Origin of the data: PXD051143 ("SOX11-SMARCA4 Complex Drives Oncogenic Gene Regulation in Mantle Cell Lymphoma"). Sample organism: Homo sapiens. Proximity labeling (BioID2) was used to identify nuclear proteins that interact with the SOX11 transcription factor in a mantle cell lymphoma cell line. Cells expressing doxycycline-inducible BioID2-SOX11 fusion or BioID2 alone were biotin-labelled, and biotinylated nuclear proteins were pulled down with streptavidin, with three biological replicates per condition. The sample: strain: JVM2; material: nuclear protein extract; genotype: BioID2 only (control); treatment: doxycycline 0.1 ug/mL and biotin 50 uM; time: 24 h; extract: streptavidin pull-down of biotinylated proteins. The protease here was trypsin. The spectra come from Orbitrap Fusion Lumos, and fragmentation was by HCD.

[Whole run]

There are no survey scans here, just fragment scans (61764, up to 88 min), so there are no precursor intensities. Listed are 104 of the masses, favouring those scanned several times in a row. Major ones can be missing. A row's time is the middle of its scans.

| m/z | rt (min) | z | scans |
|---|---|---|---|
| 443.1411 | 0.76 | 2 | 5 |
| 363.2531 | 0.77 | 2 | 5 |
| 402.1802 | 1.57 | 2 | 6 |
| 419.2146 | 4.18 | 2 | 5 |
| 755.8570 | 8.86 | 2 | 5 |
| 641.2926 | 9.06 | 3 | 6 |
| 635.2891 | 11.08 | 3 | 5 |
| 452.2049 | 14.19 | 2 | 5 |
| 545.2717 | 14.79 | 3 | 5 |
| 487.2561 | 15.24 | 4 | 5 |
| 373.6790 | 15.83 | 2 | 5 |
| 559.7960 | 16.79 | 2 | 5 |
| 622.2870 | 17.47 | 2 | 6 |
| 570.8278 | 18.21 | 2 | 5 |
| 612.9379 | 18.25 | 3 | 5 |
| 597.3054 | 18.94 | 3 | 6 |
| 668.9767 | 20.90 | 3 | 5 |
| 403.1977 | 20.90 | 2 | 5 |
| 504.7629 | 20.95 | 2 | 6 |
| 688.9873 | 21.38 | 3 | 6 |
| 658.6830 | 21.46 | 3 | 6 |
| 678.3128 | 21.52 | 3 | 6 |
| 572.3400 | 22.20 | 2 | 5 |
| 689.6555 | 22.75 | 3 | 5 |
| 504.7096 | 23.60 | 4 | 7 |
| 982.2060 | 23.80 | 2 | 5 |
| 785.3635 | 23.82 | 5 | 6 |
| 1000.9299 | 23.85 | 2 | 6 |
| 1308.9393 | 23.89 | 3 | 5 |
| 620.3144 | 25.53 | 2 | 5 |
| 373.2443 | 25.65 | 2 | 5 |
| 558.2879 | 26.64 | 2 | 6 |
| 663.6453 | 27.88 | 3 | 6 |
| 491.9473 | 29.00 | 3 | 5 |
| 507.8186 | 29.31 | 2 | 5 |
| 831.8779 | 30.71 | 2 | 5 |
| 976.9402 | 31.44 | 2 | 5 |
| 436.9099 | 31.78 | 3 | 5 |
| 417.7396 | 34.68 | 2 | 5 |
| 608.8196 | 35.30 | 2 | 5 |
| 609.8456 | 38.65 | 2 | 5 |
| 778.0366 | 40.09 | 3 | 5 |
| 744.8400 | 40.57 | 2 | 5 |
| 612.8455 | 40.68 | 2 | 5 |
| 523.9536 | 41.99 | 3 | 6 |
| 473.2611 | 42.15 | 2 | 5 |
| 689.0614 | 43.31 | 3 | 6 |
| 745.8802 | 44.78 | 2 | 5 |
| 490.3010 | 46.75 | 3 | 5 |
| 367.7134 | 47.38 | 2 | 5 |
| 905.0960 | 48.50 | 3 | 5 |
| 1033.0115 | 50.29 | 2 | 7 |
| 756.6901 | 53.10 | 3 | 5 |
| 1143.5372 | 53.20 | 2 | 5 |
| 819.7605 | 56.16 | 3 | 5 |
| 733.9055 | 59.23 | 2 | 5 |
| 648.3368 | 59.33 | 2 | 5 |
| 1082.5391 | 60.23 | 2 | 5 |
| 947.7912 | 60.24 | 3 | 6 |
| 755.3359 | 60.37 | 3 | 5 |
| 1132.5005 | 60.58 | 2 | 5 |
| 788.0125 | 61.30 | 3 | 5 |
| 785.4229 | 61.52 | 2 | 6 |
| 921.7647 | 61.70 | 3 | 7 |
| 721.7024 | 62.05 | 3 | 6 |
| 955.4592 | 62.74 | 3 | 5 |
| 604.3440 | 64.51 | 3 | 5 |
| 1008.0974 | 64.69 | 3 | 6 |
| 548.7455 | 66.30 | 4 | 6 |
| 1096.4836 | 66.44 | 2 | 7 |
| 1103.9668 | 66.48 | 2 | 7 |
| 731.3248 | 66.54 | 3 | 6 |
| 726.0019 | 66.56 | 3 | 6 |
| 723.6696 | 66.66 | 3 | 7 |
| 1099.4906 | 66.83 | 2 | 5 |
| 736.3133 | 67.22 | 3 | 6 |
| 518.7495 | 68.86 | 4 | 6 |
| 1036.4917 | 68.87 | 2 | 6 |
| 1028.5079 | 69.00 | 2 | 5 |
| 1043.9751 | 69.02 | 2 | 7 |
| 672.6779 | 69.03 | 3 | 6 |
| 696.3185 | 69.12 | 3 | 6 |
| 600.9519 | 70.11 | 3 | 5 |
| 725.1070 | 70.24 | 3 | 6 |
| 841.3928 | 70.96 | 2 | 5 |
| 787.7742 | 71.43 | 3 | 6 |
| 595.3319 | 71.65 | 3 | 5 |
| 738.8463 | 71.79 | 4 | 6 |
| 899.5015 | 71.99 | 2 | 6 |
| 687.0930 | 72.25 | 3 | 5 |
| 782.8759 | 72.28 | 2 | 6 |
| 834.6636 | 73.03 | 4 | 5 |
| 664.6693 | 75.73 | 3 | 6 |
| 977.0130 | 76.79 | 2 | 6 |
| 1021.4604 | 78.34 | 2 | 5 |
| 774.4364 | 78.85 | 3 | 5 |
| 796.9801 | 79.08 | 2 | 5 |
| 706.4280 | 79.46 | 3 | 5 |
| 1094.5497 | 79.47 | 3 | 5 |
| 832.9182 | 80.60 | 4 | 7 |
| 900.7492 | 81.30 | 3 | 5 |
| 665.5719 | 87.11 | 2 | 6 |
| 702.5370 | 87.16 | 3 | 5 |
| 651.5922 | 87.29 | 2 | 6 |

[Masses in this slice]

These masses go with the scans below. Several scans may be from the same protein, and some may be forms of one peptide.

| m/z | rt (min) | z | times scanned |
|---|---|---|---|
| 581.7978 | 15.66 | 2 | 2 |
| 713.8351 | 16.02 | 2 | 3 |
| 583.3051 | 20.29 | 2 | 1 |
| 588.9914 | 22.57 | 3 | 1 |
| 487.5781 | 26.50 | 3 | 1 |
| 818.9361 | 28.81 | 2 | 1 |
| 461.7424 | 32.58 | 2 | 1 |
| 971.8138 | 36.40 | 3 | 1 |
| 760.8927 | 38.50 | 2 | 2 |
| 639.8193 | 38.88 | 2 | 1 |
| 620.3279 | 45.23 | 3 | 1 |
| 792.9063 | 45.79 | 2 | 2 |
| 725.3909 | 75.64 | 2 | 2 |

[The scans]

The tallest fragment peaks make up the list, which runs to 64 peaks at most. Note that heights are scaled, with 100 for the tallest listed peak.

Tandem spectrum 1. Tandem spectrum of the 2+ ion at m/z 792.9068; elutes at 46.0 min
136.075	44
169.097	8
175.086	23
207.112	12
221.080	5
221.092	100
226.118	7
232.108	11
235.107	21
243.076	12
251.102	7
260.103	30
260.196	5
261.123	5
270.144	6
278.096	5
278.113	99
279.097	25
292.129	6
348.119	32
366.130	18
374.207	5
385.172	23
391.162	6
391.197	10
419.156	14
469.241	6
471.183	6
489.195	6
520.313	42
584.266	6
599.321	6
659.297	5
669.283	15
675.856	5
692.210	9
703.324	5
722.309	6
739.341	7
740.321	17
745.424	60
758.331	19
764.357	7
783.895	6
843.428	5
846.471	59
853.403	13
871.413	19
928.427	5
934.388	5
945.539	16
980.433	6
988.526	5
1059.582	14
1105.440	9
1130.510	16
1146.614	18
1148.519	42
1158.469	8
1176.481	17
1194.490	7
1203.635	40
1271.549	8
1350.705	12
Ion assignments: 136.08: imm(Y); 207.11: a2; 235.11: b2; 260.20: y2; 292.13: internal FGS; 374.21: internal PYL; 520.31: y4; 599.32: internal PQPYL; 675.86: y12(2+); 722.31: b7-17; 739.34: b7; 745.42: y6; 783.90: precursor-18(2+); 846.47: y7; 945.54: y8; 1059.58: y9; 1146.61: y10; 1203.64: y11; 1350.71: y12
Top candidate: YAFGSNVTPQPYLK (confidence 99%)
Source protein: Transcriptional adapter 1 (TADA1, Q96BN2)

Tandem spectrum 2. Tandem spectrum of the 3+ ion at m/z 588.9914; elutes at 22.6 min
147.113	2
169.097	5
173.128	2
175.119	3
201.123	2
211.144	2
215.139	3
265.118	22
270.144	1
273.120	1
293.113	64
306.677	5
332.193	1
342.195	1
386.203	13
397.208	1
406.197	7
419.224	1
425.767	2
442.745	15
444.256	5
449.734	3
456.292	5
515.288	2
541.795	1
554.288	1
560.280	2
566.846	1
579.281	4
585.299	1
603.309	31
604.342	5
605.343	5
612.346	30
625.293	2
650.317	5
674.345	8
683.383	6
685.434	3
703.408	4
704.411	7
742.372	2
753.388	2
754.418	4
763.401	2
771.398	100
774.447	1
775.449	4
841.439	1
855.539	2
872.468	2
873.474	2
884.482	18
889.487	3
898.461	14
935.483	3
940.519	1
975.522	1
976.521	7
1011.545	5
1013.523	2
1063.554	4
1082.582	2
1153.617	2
Ion assignments: 175.12: y1; 306.68: y6(2+); 342.20: y7(2+); 444.26: y4; 449.73: b8(2+); 515.29: y5; 541.80: b10(2+); 612.35: y6; 683.38: y7; 742.37: b6; 753.39: y15-18(2+); 754.42: y8; 841.44: b7; 898.46: b8; 1011.55: b9; 1082.58: b10; 1153.62: b11
Top candidate: KINQEEVGLAAPAPTAR (confidence 99%)
Source protein: Myeloid cell nuclear differentiation antigen (MNDA, P41218)

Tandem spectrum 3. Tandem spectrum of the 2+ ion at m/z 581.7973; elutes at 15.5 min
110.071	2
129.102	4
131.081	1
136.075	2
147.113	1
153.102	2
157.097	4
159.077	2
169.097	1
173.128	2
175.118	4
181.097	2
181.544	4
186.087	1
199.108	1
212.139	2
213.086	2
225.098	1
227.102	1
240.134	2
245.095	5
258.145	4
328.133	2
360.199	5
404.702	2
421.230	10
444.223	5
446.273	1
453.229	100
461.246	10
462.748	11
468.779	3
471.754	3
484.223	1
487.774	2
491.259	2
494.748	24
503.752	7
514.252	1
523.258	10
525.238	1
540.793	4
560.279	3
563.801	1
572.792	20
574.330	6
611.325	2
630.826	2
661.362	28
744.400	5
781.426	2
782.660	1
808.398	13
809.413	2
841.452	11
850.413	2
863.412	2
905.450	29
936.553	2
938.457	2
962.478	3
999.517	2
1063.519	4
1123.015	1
Ion assignments: 129.10: a2; 131.08: internal GT-28; 157.10: b2; 159.08: internal GT; 175.12: y1; 181.10: internal TP-18; 186.09: internal GQ; 199.11: internal TP; 240.13: b3-18; 245.10: internal PM[Oxidation]; 258.15: b3; 360.20: y3; 404.70: y7(2+); 421.23: y8-64(2+); 444.22: y4-17; 453.23: y8(2+); 461.25: y4; 471.75: y9-64(2+); 484.22: b5-18; 494.75: y9-18(2+); 503.75: y9(2+); 523.26: y10-18(2+); 572.79: precursor-18(2+); 574.33: y5; 661.36: y6; 744.40: y7-64; 808.40: y7; 841.45: y8-64; 905.45: y8; 999.52: y10-64; 1063.52: y10
Top candidate: VGTPM[Oxidation]SLTGQR (confidence 99%)
Source protein: Transcription initiation factor TFIID subunit 9 (TAF9, Q16594)

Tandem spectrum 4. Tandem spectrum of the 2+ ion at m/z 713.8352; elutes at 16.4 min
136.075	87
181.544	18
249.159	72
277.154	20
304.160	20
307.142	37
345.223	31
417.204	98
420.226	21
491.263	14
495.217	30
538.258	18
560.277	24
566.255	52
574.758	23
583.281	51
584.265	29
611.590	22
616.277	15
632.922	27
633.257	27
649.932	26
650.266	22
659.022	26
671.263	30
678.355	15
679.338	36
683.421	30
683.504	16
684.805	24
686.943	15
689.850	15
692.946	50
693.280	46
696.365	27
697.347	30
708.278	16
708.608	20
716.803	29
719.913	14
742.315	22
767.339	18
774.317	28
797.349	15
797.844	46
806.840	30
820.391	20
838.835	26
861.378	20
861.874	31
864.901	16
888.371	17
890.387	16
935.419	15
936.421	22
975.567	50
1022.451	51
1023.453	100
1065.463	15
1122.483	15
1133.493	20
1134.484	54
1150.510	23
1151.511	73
Ion assignments: 136.08: imm(Y); 249.16: a2; 277.15: b2; 307.14: y2; 420.23: y3; 491.26: y4; 820.39: y7; 935.42: y8; 1022.45: y9; 1133.49: y10-17; 1150.51: y10
Top candidate: YLQSDNNTALC[Carbamidomethyl]K (confidence 99%)
Source protein: TAF5-like RNA polymerase II p300/CBP-associated factor-associated factor 65 kDa subunit 5L (TAF5L, O75529)

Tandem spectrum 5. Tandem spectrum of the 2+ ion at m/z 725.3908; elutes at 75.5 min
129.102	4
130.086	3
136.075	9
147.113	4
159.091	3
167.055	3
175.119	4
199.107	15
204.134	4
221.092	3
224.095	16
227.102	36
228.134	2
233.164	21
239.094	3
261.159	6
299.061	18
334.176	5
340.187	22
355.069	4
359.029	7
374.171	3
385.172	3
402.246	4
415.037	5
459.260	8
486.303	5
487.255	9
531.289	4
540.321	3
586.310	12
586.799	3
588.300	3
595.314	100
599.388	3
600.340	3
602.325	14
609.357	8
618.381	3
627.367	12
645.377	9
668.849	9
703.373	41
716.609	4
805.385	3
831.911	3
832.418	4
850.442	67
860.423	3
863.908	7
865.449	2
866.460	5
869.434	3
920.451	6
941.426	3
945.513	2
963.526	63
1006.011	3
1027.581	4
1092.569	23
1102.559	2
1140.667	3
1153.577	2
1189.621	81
Ion assignments: 175.12: y1; 199.11: internal PE-28; 227.10: internal PE; 228.13: internal NL; 233.16: a2; 261.16: b2; 340.19: internal PEL; 374.17: internal FPE; 402.25: y3; 459.26: a4; 487.26: b4; 531.29: y4; 586.31: y10-18(2+); 586.80: y10-17(2+); 588.30: internal PELFT; 595.31: y10(2+); 600.34: b5; 602.33: y5; 668.85: y11(2+); 703.37: y6; 850.44: y7; 945.51: y8-18; 963.53: y8; 1092.57: y9; 1189.62: y10
Top candidate: LFPELFTAENLR (confidence 99%)
Source protein: BEN domain-containing protein 3 (BEND3, Q5T5X7)

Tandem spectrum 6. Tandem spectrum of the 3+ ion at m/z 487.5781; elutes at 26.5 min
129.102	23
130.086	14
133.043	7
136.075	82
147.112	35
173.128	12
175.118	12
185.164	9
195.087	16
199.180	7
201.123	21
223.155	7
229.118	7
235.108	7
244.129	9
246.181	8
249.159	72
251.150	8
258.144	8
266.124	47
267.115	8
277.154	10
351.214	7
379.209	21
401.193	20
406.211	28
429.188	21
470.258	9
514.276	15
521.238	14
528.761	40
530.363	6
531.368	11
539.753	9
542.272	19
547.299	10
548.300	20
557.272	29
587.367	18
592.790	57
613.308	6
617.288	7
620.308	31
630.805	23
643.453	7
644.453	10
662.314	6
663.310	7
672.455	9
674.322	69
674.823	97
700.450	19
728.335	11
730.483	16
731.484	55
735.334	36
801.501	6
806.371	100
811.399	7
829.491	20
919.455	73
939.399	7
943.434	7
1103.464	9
Ion assignments: 129.10: y1-18; 130.09: y1-17; 133.04: imm(C(cam)); 136.08: imm(Y); 147.11: y1; 195.09: internal GH; 223.16: internal HL-28; 235.11: internal YA; 246.18: y2; 249.16: a2; 251.15: internal HL; 266.12: internal AGH; 277.15: b2; 379.21: internal AGHL; 406.21: y3; 429.19: internal YAGH; 514.28: a5; 521.24: y4; 528.76: y9(2+); 542.27: b5; 557.27: y10(2+); 592.79: y11(2+); 620.31: y5; 674.32: y12(2+); 674.82: y12(2+) M+1; 735.33: y6; 806.37: y7; 919.46: y8
Top candidate: IYAGHLADVDC[Carbamidomethyl]VK (confidence 99%)
Source protein: TAF5-like RNA polymerase II p300/CBP-associated factor-associated factor 65 kDa subunit 5L (TAF5L, O75529)
Probably mixed in: SGVSLAALKK, 2+, precursor 487.31. Ions: 244.13: b3; 530.36: y5; 643.45: y6; 730.48: y7

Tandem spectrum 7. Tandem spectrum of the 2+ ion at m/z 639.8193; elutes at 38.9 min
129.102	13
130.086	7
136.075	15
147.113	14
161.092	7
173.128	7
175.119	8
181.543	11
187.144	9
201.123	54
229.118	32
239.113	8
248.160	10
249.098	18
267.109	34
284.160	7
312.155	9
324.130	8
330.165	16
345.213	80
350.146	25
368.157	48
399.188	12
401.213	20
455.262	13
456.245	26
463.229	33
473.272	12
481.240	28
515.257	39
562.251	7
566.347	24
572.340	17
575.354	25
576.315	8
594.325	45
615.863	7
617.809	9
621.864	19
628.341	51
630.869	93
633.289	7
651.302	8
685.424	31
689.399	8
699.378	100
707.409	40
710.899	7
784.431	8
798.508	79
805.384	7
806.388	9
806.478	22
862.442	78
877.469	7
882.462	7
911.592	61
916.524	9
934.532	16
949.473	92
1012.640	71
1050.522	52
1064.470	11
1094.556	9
Ion assignments: 136.08: imm(Y); 175.12: y1; 201.12: a2; 229.12: b2; 312.16: b3-18; 330.17: b3; 399.19: b4-18; 401.21: y3; 515.26: y4; 562.25: b5-18; 628.34: y5; 633.29: b6-18; 651.30: b6; 699.38: y6; 862.44: y7; 949.47: y8; 1050.52: y9
Top candidate: DLTSYAINPER (confidence 99%)
Source protein: BEN domain-containing protein 3 (BEND3, Q5T5X7)

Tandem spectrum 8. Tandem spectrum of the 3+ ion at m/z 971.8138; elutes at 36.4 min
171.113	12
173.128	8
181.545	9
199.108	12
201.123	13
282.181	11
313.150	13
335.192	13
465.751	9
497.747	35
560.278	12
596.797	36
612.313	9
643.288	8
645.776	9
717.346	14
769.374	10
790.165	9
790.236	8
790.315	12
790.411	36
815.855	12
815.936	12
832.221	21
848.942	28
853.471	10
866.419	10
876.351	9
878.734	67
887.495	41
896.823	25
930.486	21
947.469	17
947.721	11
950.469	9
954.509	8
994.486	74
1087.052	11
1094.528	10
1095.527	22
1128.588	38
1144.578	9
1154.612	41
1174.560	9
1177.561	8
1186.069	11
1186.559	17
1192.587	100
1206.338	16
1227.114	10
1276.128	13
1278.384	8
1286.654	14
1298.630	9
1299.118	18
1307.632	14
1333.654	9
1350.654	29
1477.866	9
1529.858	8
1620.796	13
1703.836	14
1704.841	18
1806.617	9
Ion assignments: 171.11: internal LG; 173.13: a2; 199.11: internal PT; 201.12: b2; 282.18: b3-18; 335.19: y3; 465.75: y9-64(2+); 497.75: y9(2+); 596.80: y11(2+); 769.37: y7; 887.50: b9; 930.49: y9-64; 994.49: y9; 1095.53: y10; 1128.59: y11-64; 1154.61: b12-98; 1186.07: y22(2+); 1192.59: y11; 1286.65: y13-64; 1298.63: y25-18(2+); 1299.12: y25-17(2+); 1307.63: y25(2+); 1350.65: y13; 1620.80: b16; 1703.84: b17-18; 1704.84: b17-18 M+1
Top candidate: LSVGSVTSRPST[Phospho]PTLGTPTPQTM[Oxidation]SVSTK (confidence 45%) or LSVGSVTSRPS[Phospho]TPTLGTPTPQTM[Oxidation]SVSTK (confidence 35%) or LSVGSVTSRPSTPT[Phospho]LGTPTPQTM[Oxidation]SVSTK (confidence 5%)
Source protein: Transcription initiation factor TFIID subunit 9 (TAF9, Q16594)

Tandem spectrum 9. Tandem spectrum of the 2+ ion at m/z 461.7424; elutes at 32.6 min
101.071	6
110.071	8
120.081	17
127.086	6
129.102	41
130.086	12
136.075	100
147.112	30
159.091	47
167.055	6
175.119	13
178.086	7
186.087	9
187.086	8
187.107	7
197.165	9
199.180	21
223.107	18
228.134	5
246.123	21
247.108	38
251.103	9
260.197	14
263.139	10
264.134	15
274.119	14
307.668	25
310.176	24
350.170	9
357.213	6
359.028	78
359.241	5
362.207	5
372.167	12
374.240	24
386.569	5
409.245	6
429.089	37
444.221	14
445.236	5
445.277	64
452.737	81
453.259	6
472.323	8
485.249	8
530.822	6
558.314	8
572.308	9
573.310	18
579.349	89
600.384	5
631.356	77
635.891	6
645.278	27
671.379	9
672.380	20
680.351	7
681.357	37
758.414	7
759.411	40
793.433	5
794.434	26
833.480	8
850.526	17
Ion assignments: 101.07: a1; 129.10: y1-18; 130.09: y1-17; 136.08: imm(Y); 147.11: y1; 159.09: imm(W); 186.09: internal AN; 228.13: internal NL; 260.20: y2; 264.13: a2; 274.12: b2-18; 307.67: y5-17(2+); 357.21: y3-17; 372.17: internal WAN; 374.24: y3; 445.28: y4; 452.74: precursor-18(2+); 485.25: internal WANL; 631.36: y5; 645.28: b5-18
Top candidate: QYWANLK (confidence 99%)
Source protein: Transcriptional adapter 1 (TADA1, Q96BN2)

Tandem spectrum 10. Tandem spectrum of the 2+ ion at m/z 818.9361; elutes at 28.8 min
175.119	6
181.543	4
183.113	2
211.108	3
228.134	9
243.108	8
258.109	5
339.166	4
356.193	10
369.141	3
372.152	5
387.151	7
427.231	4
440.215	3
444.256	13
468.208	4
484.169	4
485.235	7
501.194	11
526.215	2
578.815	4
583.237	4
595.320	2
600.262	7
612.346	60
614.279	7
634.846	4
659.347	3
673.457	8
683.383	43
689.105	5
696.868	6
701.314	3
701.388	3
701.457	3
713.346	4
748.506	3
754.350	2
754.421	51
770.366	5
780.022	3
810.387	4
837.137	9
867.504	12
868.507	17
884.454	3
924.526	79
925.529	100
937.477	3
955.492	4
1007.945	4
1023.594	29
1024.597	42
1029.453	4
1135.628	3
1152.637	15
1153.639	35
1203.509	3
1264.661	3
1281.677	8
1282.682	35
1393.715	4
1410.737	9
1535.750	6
Relative to scan 2, the neutral mass is about 128.09 Da lighter. Shared peaks include scan 2's y1, y4, y6, y7 and y8. Shifted by that mass: that scan's b6 to 614.28 (b5 here), b7 to 713.35 (b6 here), b8 to 770.37 (b7 here).
Ion assignments: 175.12: y1; 211.11: b2-17; 228.13: b2; 243.11: internal NQ; 258.11: internal QE; 339.17: b3-17; 356.19: b3; 369.14: internal QEE-18; 372.15: internal NQE; 387.15: internal QEE; 427.23: y4-17; 444.26: y4; 468.21: b4-17; 485.24: b4; 501.19: internal NQEE; 595.32: y6-17; 612.35: y6; 614.28: b5; 683.38: y7; 713.35: b6; 754.42: y8; 770.37: b7; 867.50: y9; 924.53: y10; 1023.59: y11; 1152.64: y12; 1264.66: y13-17; 1281.68: y13
Top candidate: INQEEVGLAAPAPTAR (confidence 99%)
Source protein: Myeloid cell nuclear differentiation antigen (MNDA, P41218)

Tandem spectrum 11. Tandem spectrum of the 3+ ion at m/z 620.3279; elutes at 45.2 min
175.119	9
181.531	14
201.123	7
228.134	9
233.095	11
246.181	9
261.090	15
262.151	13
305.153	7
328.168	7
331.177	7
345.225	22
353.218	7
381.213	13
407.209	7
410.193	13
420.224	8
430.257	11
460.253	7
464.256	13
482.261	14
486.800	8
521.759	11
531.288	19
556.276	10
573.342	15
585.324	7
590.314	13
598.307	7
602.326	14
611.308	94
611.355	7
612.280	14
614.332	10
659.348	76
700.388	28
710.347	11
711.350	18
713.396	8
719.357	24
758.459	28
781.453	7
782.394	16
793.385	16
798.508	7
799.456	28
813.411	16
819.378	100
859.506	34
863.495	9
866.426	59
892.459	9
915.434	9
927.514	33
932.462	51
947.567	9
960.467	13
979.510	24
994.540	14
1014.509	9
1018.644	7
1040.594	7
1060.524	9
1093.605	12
Ion assignments: 175.12: y1; 228.13: internal VQ; 345.23: y3; 410.19: y8(2+); 460.25: y4; 521.76: y10-18(2+); 531.29: y5; 602.33: y6; 659.35: y7; 700.39: b6; 781.45: b7-18; 799.46: b7; 819.38: y8; 915.43: y9-17; 927.51: b8; 932.46: y9; 1040.59: b9; 1060.52: y10
Top candidate: LTKEDLVQIC[Carbamidomethyl]GAADGIR (confidence 99%)
Source protein: Upstream-binding protein 1 (UBP1, Q9NZI7)

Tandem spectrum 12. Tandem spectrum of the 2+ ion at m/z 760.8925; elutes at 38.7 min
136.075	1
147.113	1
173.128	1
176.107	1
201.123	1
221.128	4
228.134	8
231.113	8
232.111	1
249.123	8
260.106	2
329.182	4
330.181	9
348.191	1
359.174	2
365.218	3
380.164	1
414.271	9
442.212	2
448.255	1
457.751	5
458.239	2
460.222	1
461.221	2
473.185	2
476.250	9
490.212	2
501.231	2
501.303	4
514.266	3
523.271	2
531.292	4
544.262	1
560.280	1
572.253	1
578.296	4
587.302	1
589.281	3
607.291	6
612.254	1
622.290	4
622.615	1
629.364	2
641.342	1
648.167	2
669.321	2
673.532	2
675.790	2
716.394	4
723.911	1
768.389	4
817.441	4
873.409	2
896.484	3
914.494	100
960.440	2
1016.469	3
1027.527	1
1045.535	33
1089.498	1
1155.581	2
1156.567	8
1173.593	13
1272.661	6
Ion assignments: 147.11: y1; 173.13: internal TV-28; 201.12: internal TV; 221.13: a2; 228.13: internal VQ; 231.11: b2-18; 232.11: internal QM-28; 249.12: b2; 260.11: internal QM; 329.18: internal TVQ; 330.18: b3-18; 348.19: b3; 359.17: internal VQM; 414.27: y4; 448.26: a4; 457.75: y9(2+); 458.24: b4-18; 460.22: internal TVQM; 476.25: b4; 501.23: internal PTSQS; 501.30: y5; 514.27: y10-18(2+); 523.27: y10(2+); 578.30: y11-18(2+); 587.30: y11(2+); 589.28: b5-18; 607.29: b5; 629.36: y6; 716.39: y7; 817.44: y8; 896.48: y9-18; 914.49: y9; 1027.53: y10-18; 1045.54: y10; 1089.50: b10-18; 1155.58: y11-18; 1156.57: y11-17; 1173.59: y11; 1272.66: y12
Top candidate: FTVQMPTSQSPAVK (confidence 99%)
Source protein: Transcription initiation factor TFIID subunit 9 (TAF9, Q16594)

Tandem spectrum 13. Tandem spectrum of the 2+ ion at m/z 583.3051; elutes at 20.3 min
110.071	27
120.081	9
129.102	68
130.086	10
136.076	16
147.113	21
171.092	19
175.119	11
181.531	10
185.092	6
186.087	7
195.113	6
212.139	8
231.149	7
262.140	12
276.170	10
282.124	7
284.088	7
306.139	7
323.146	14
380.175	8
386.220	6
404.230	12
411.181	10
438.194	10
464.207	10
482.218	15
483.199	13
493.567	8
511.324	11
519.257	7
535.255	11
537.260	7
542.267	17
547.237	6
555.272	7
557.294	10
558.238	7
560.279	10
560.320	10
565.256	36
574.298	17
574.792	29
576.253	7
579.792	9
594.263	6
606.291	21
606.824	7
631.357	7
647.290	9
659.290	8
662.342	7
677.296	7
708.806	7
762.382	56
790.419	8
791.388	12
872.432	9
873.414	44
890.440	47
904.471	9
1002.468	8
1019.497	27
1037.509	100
Ion assignments: 120.08: imm(F); 129.10: y1-18; 130.09: y1-17; 147.11: y1; 186.09: internal QG; 262.14: y2; 276.17: b2; 386.22: b3-18; 404.23: b3; 519.26: y9(2+); 535.26: y4; 560.32: b5; 574.30: precursor-18(2+); 574.79: precursor-17(2+); 606.29: y5; 631.36: b6; 762.38: y7; 791.39: b7; 872.43: y8-18; 873.41: y8-17; 890.44: y8; 904.47: b8; 1002.47: b9-17; 1019.50: b9; 1037.51: y9
Top candidate: KFQGVAC[Carbamidomethyl]LDK (confidence 99%)
Source protein: Myeloid cell nuclear differentiation antigen (MNDA, P41218)

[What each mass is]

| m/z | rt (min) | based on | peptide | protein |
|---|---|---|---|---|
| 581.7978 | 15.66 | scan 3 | VGTPM[Oxidation]SLTGQR | TAF9 |
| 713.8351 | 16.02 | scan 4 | YLQSDNNTALC[Carbamidomethyl]K | TAF5L |
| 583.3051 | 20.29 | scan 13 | KFQGVAC[Carbamidomethyl]LDK | MNDA |
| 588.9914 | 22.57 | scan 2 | KINQEEVGLAAPAPTAR | MNDA |
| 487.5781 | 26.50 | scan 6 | IYAGHLADVDC[Carbamidomethyl]VK | TAF5L |
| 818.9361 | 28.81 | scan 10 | INQEEVGLAAPAPTAR | MNDA |
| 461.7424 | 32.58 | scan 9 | QYWANLK | TADA1 |
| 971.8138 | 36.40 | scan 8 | LSVGSVTSRPST[Phospho]PTLGTPTPQTM[Oxidation]SVSTK (site uncertain) | TAF9 |
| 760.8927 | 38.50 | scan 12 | FTVQMPTSQSPAVK | TAF9 |
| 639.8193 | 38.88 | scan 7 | DLTSYAINPER | BEND3 |
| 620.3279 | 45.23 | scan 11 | LTKEDLVQIC[Carbamidomethyl]GAADGIR | UBP1 |
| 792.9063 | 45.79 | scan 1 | YAFGSNVTPQPYLK | TADA1 |
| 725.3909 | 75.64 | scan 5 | LFPELFTAENLR | BEND3 |

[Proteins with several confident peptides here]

- Scans 1 and 9: 2 peptides of Transcriptional adapter 1 (TADA1, Q96BN2). These scans cover residues 25-31 and 206-219 of its 335 residues.
- Scans 2, 10 and 13: 3 peptides of Myeloid cell nuclear differentiation antigen (MNDA, P41218). These scans cover residues 55-64 and 103-119 of its 407 residues.
- Scans 3, 8 and 12: 3 peptides of Transcription initiation factor TFIID subunit 9 (TAF9, Q16594). These scans cover residues 148-200 of its 264 residues.
- Scans 4 and 6: 2 peptides of TAF5-like RNA polymerase II p300/CBP-associated factor-associated factor 65 kDa subunit 5L (TAF5L, O75529). These scans cover residues 178-189 and 421-433 of its 589 residues.
- Scans 5 and 7: 2 peptides of BEN domain-containing protein 3 (BEND3, Q5T5X7). These scans cover residues 669-679 and 747-758 of its 828 residues.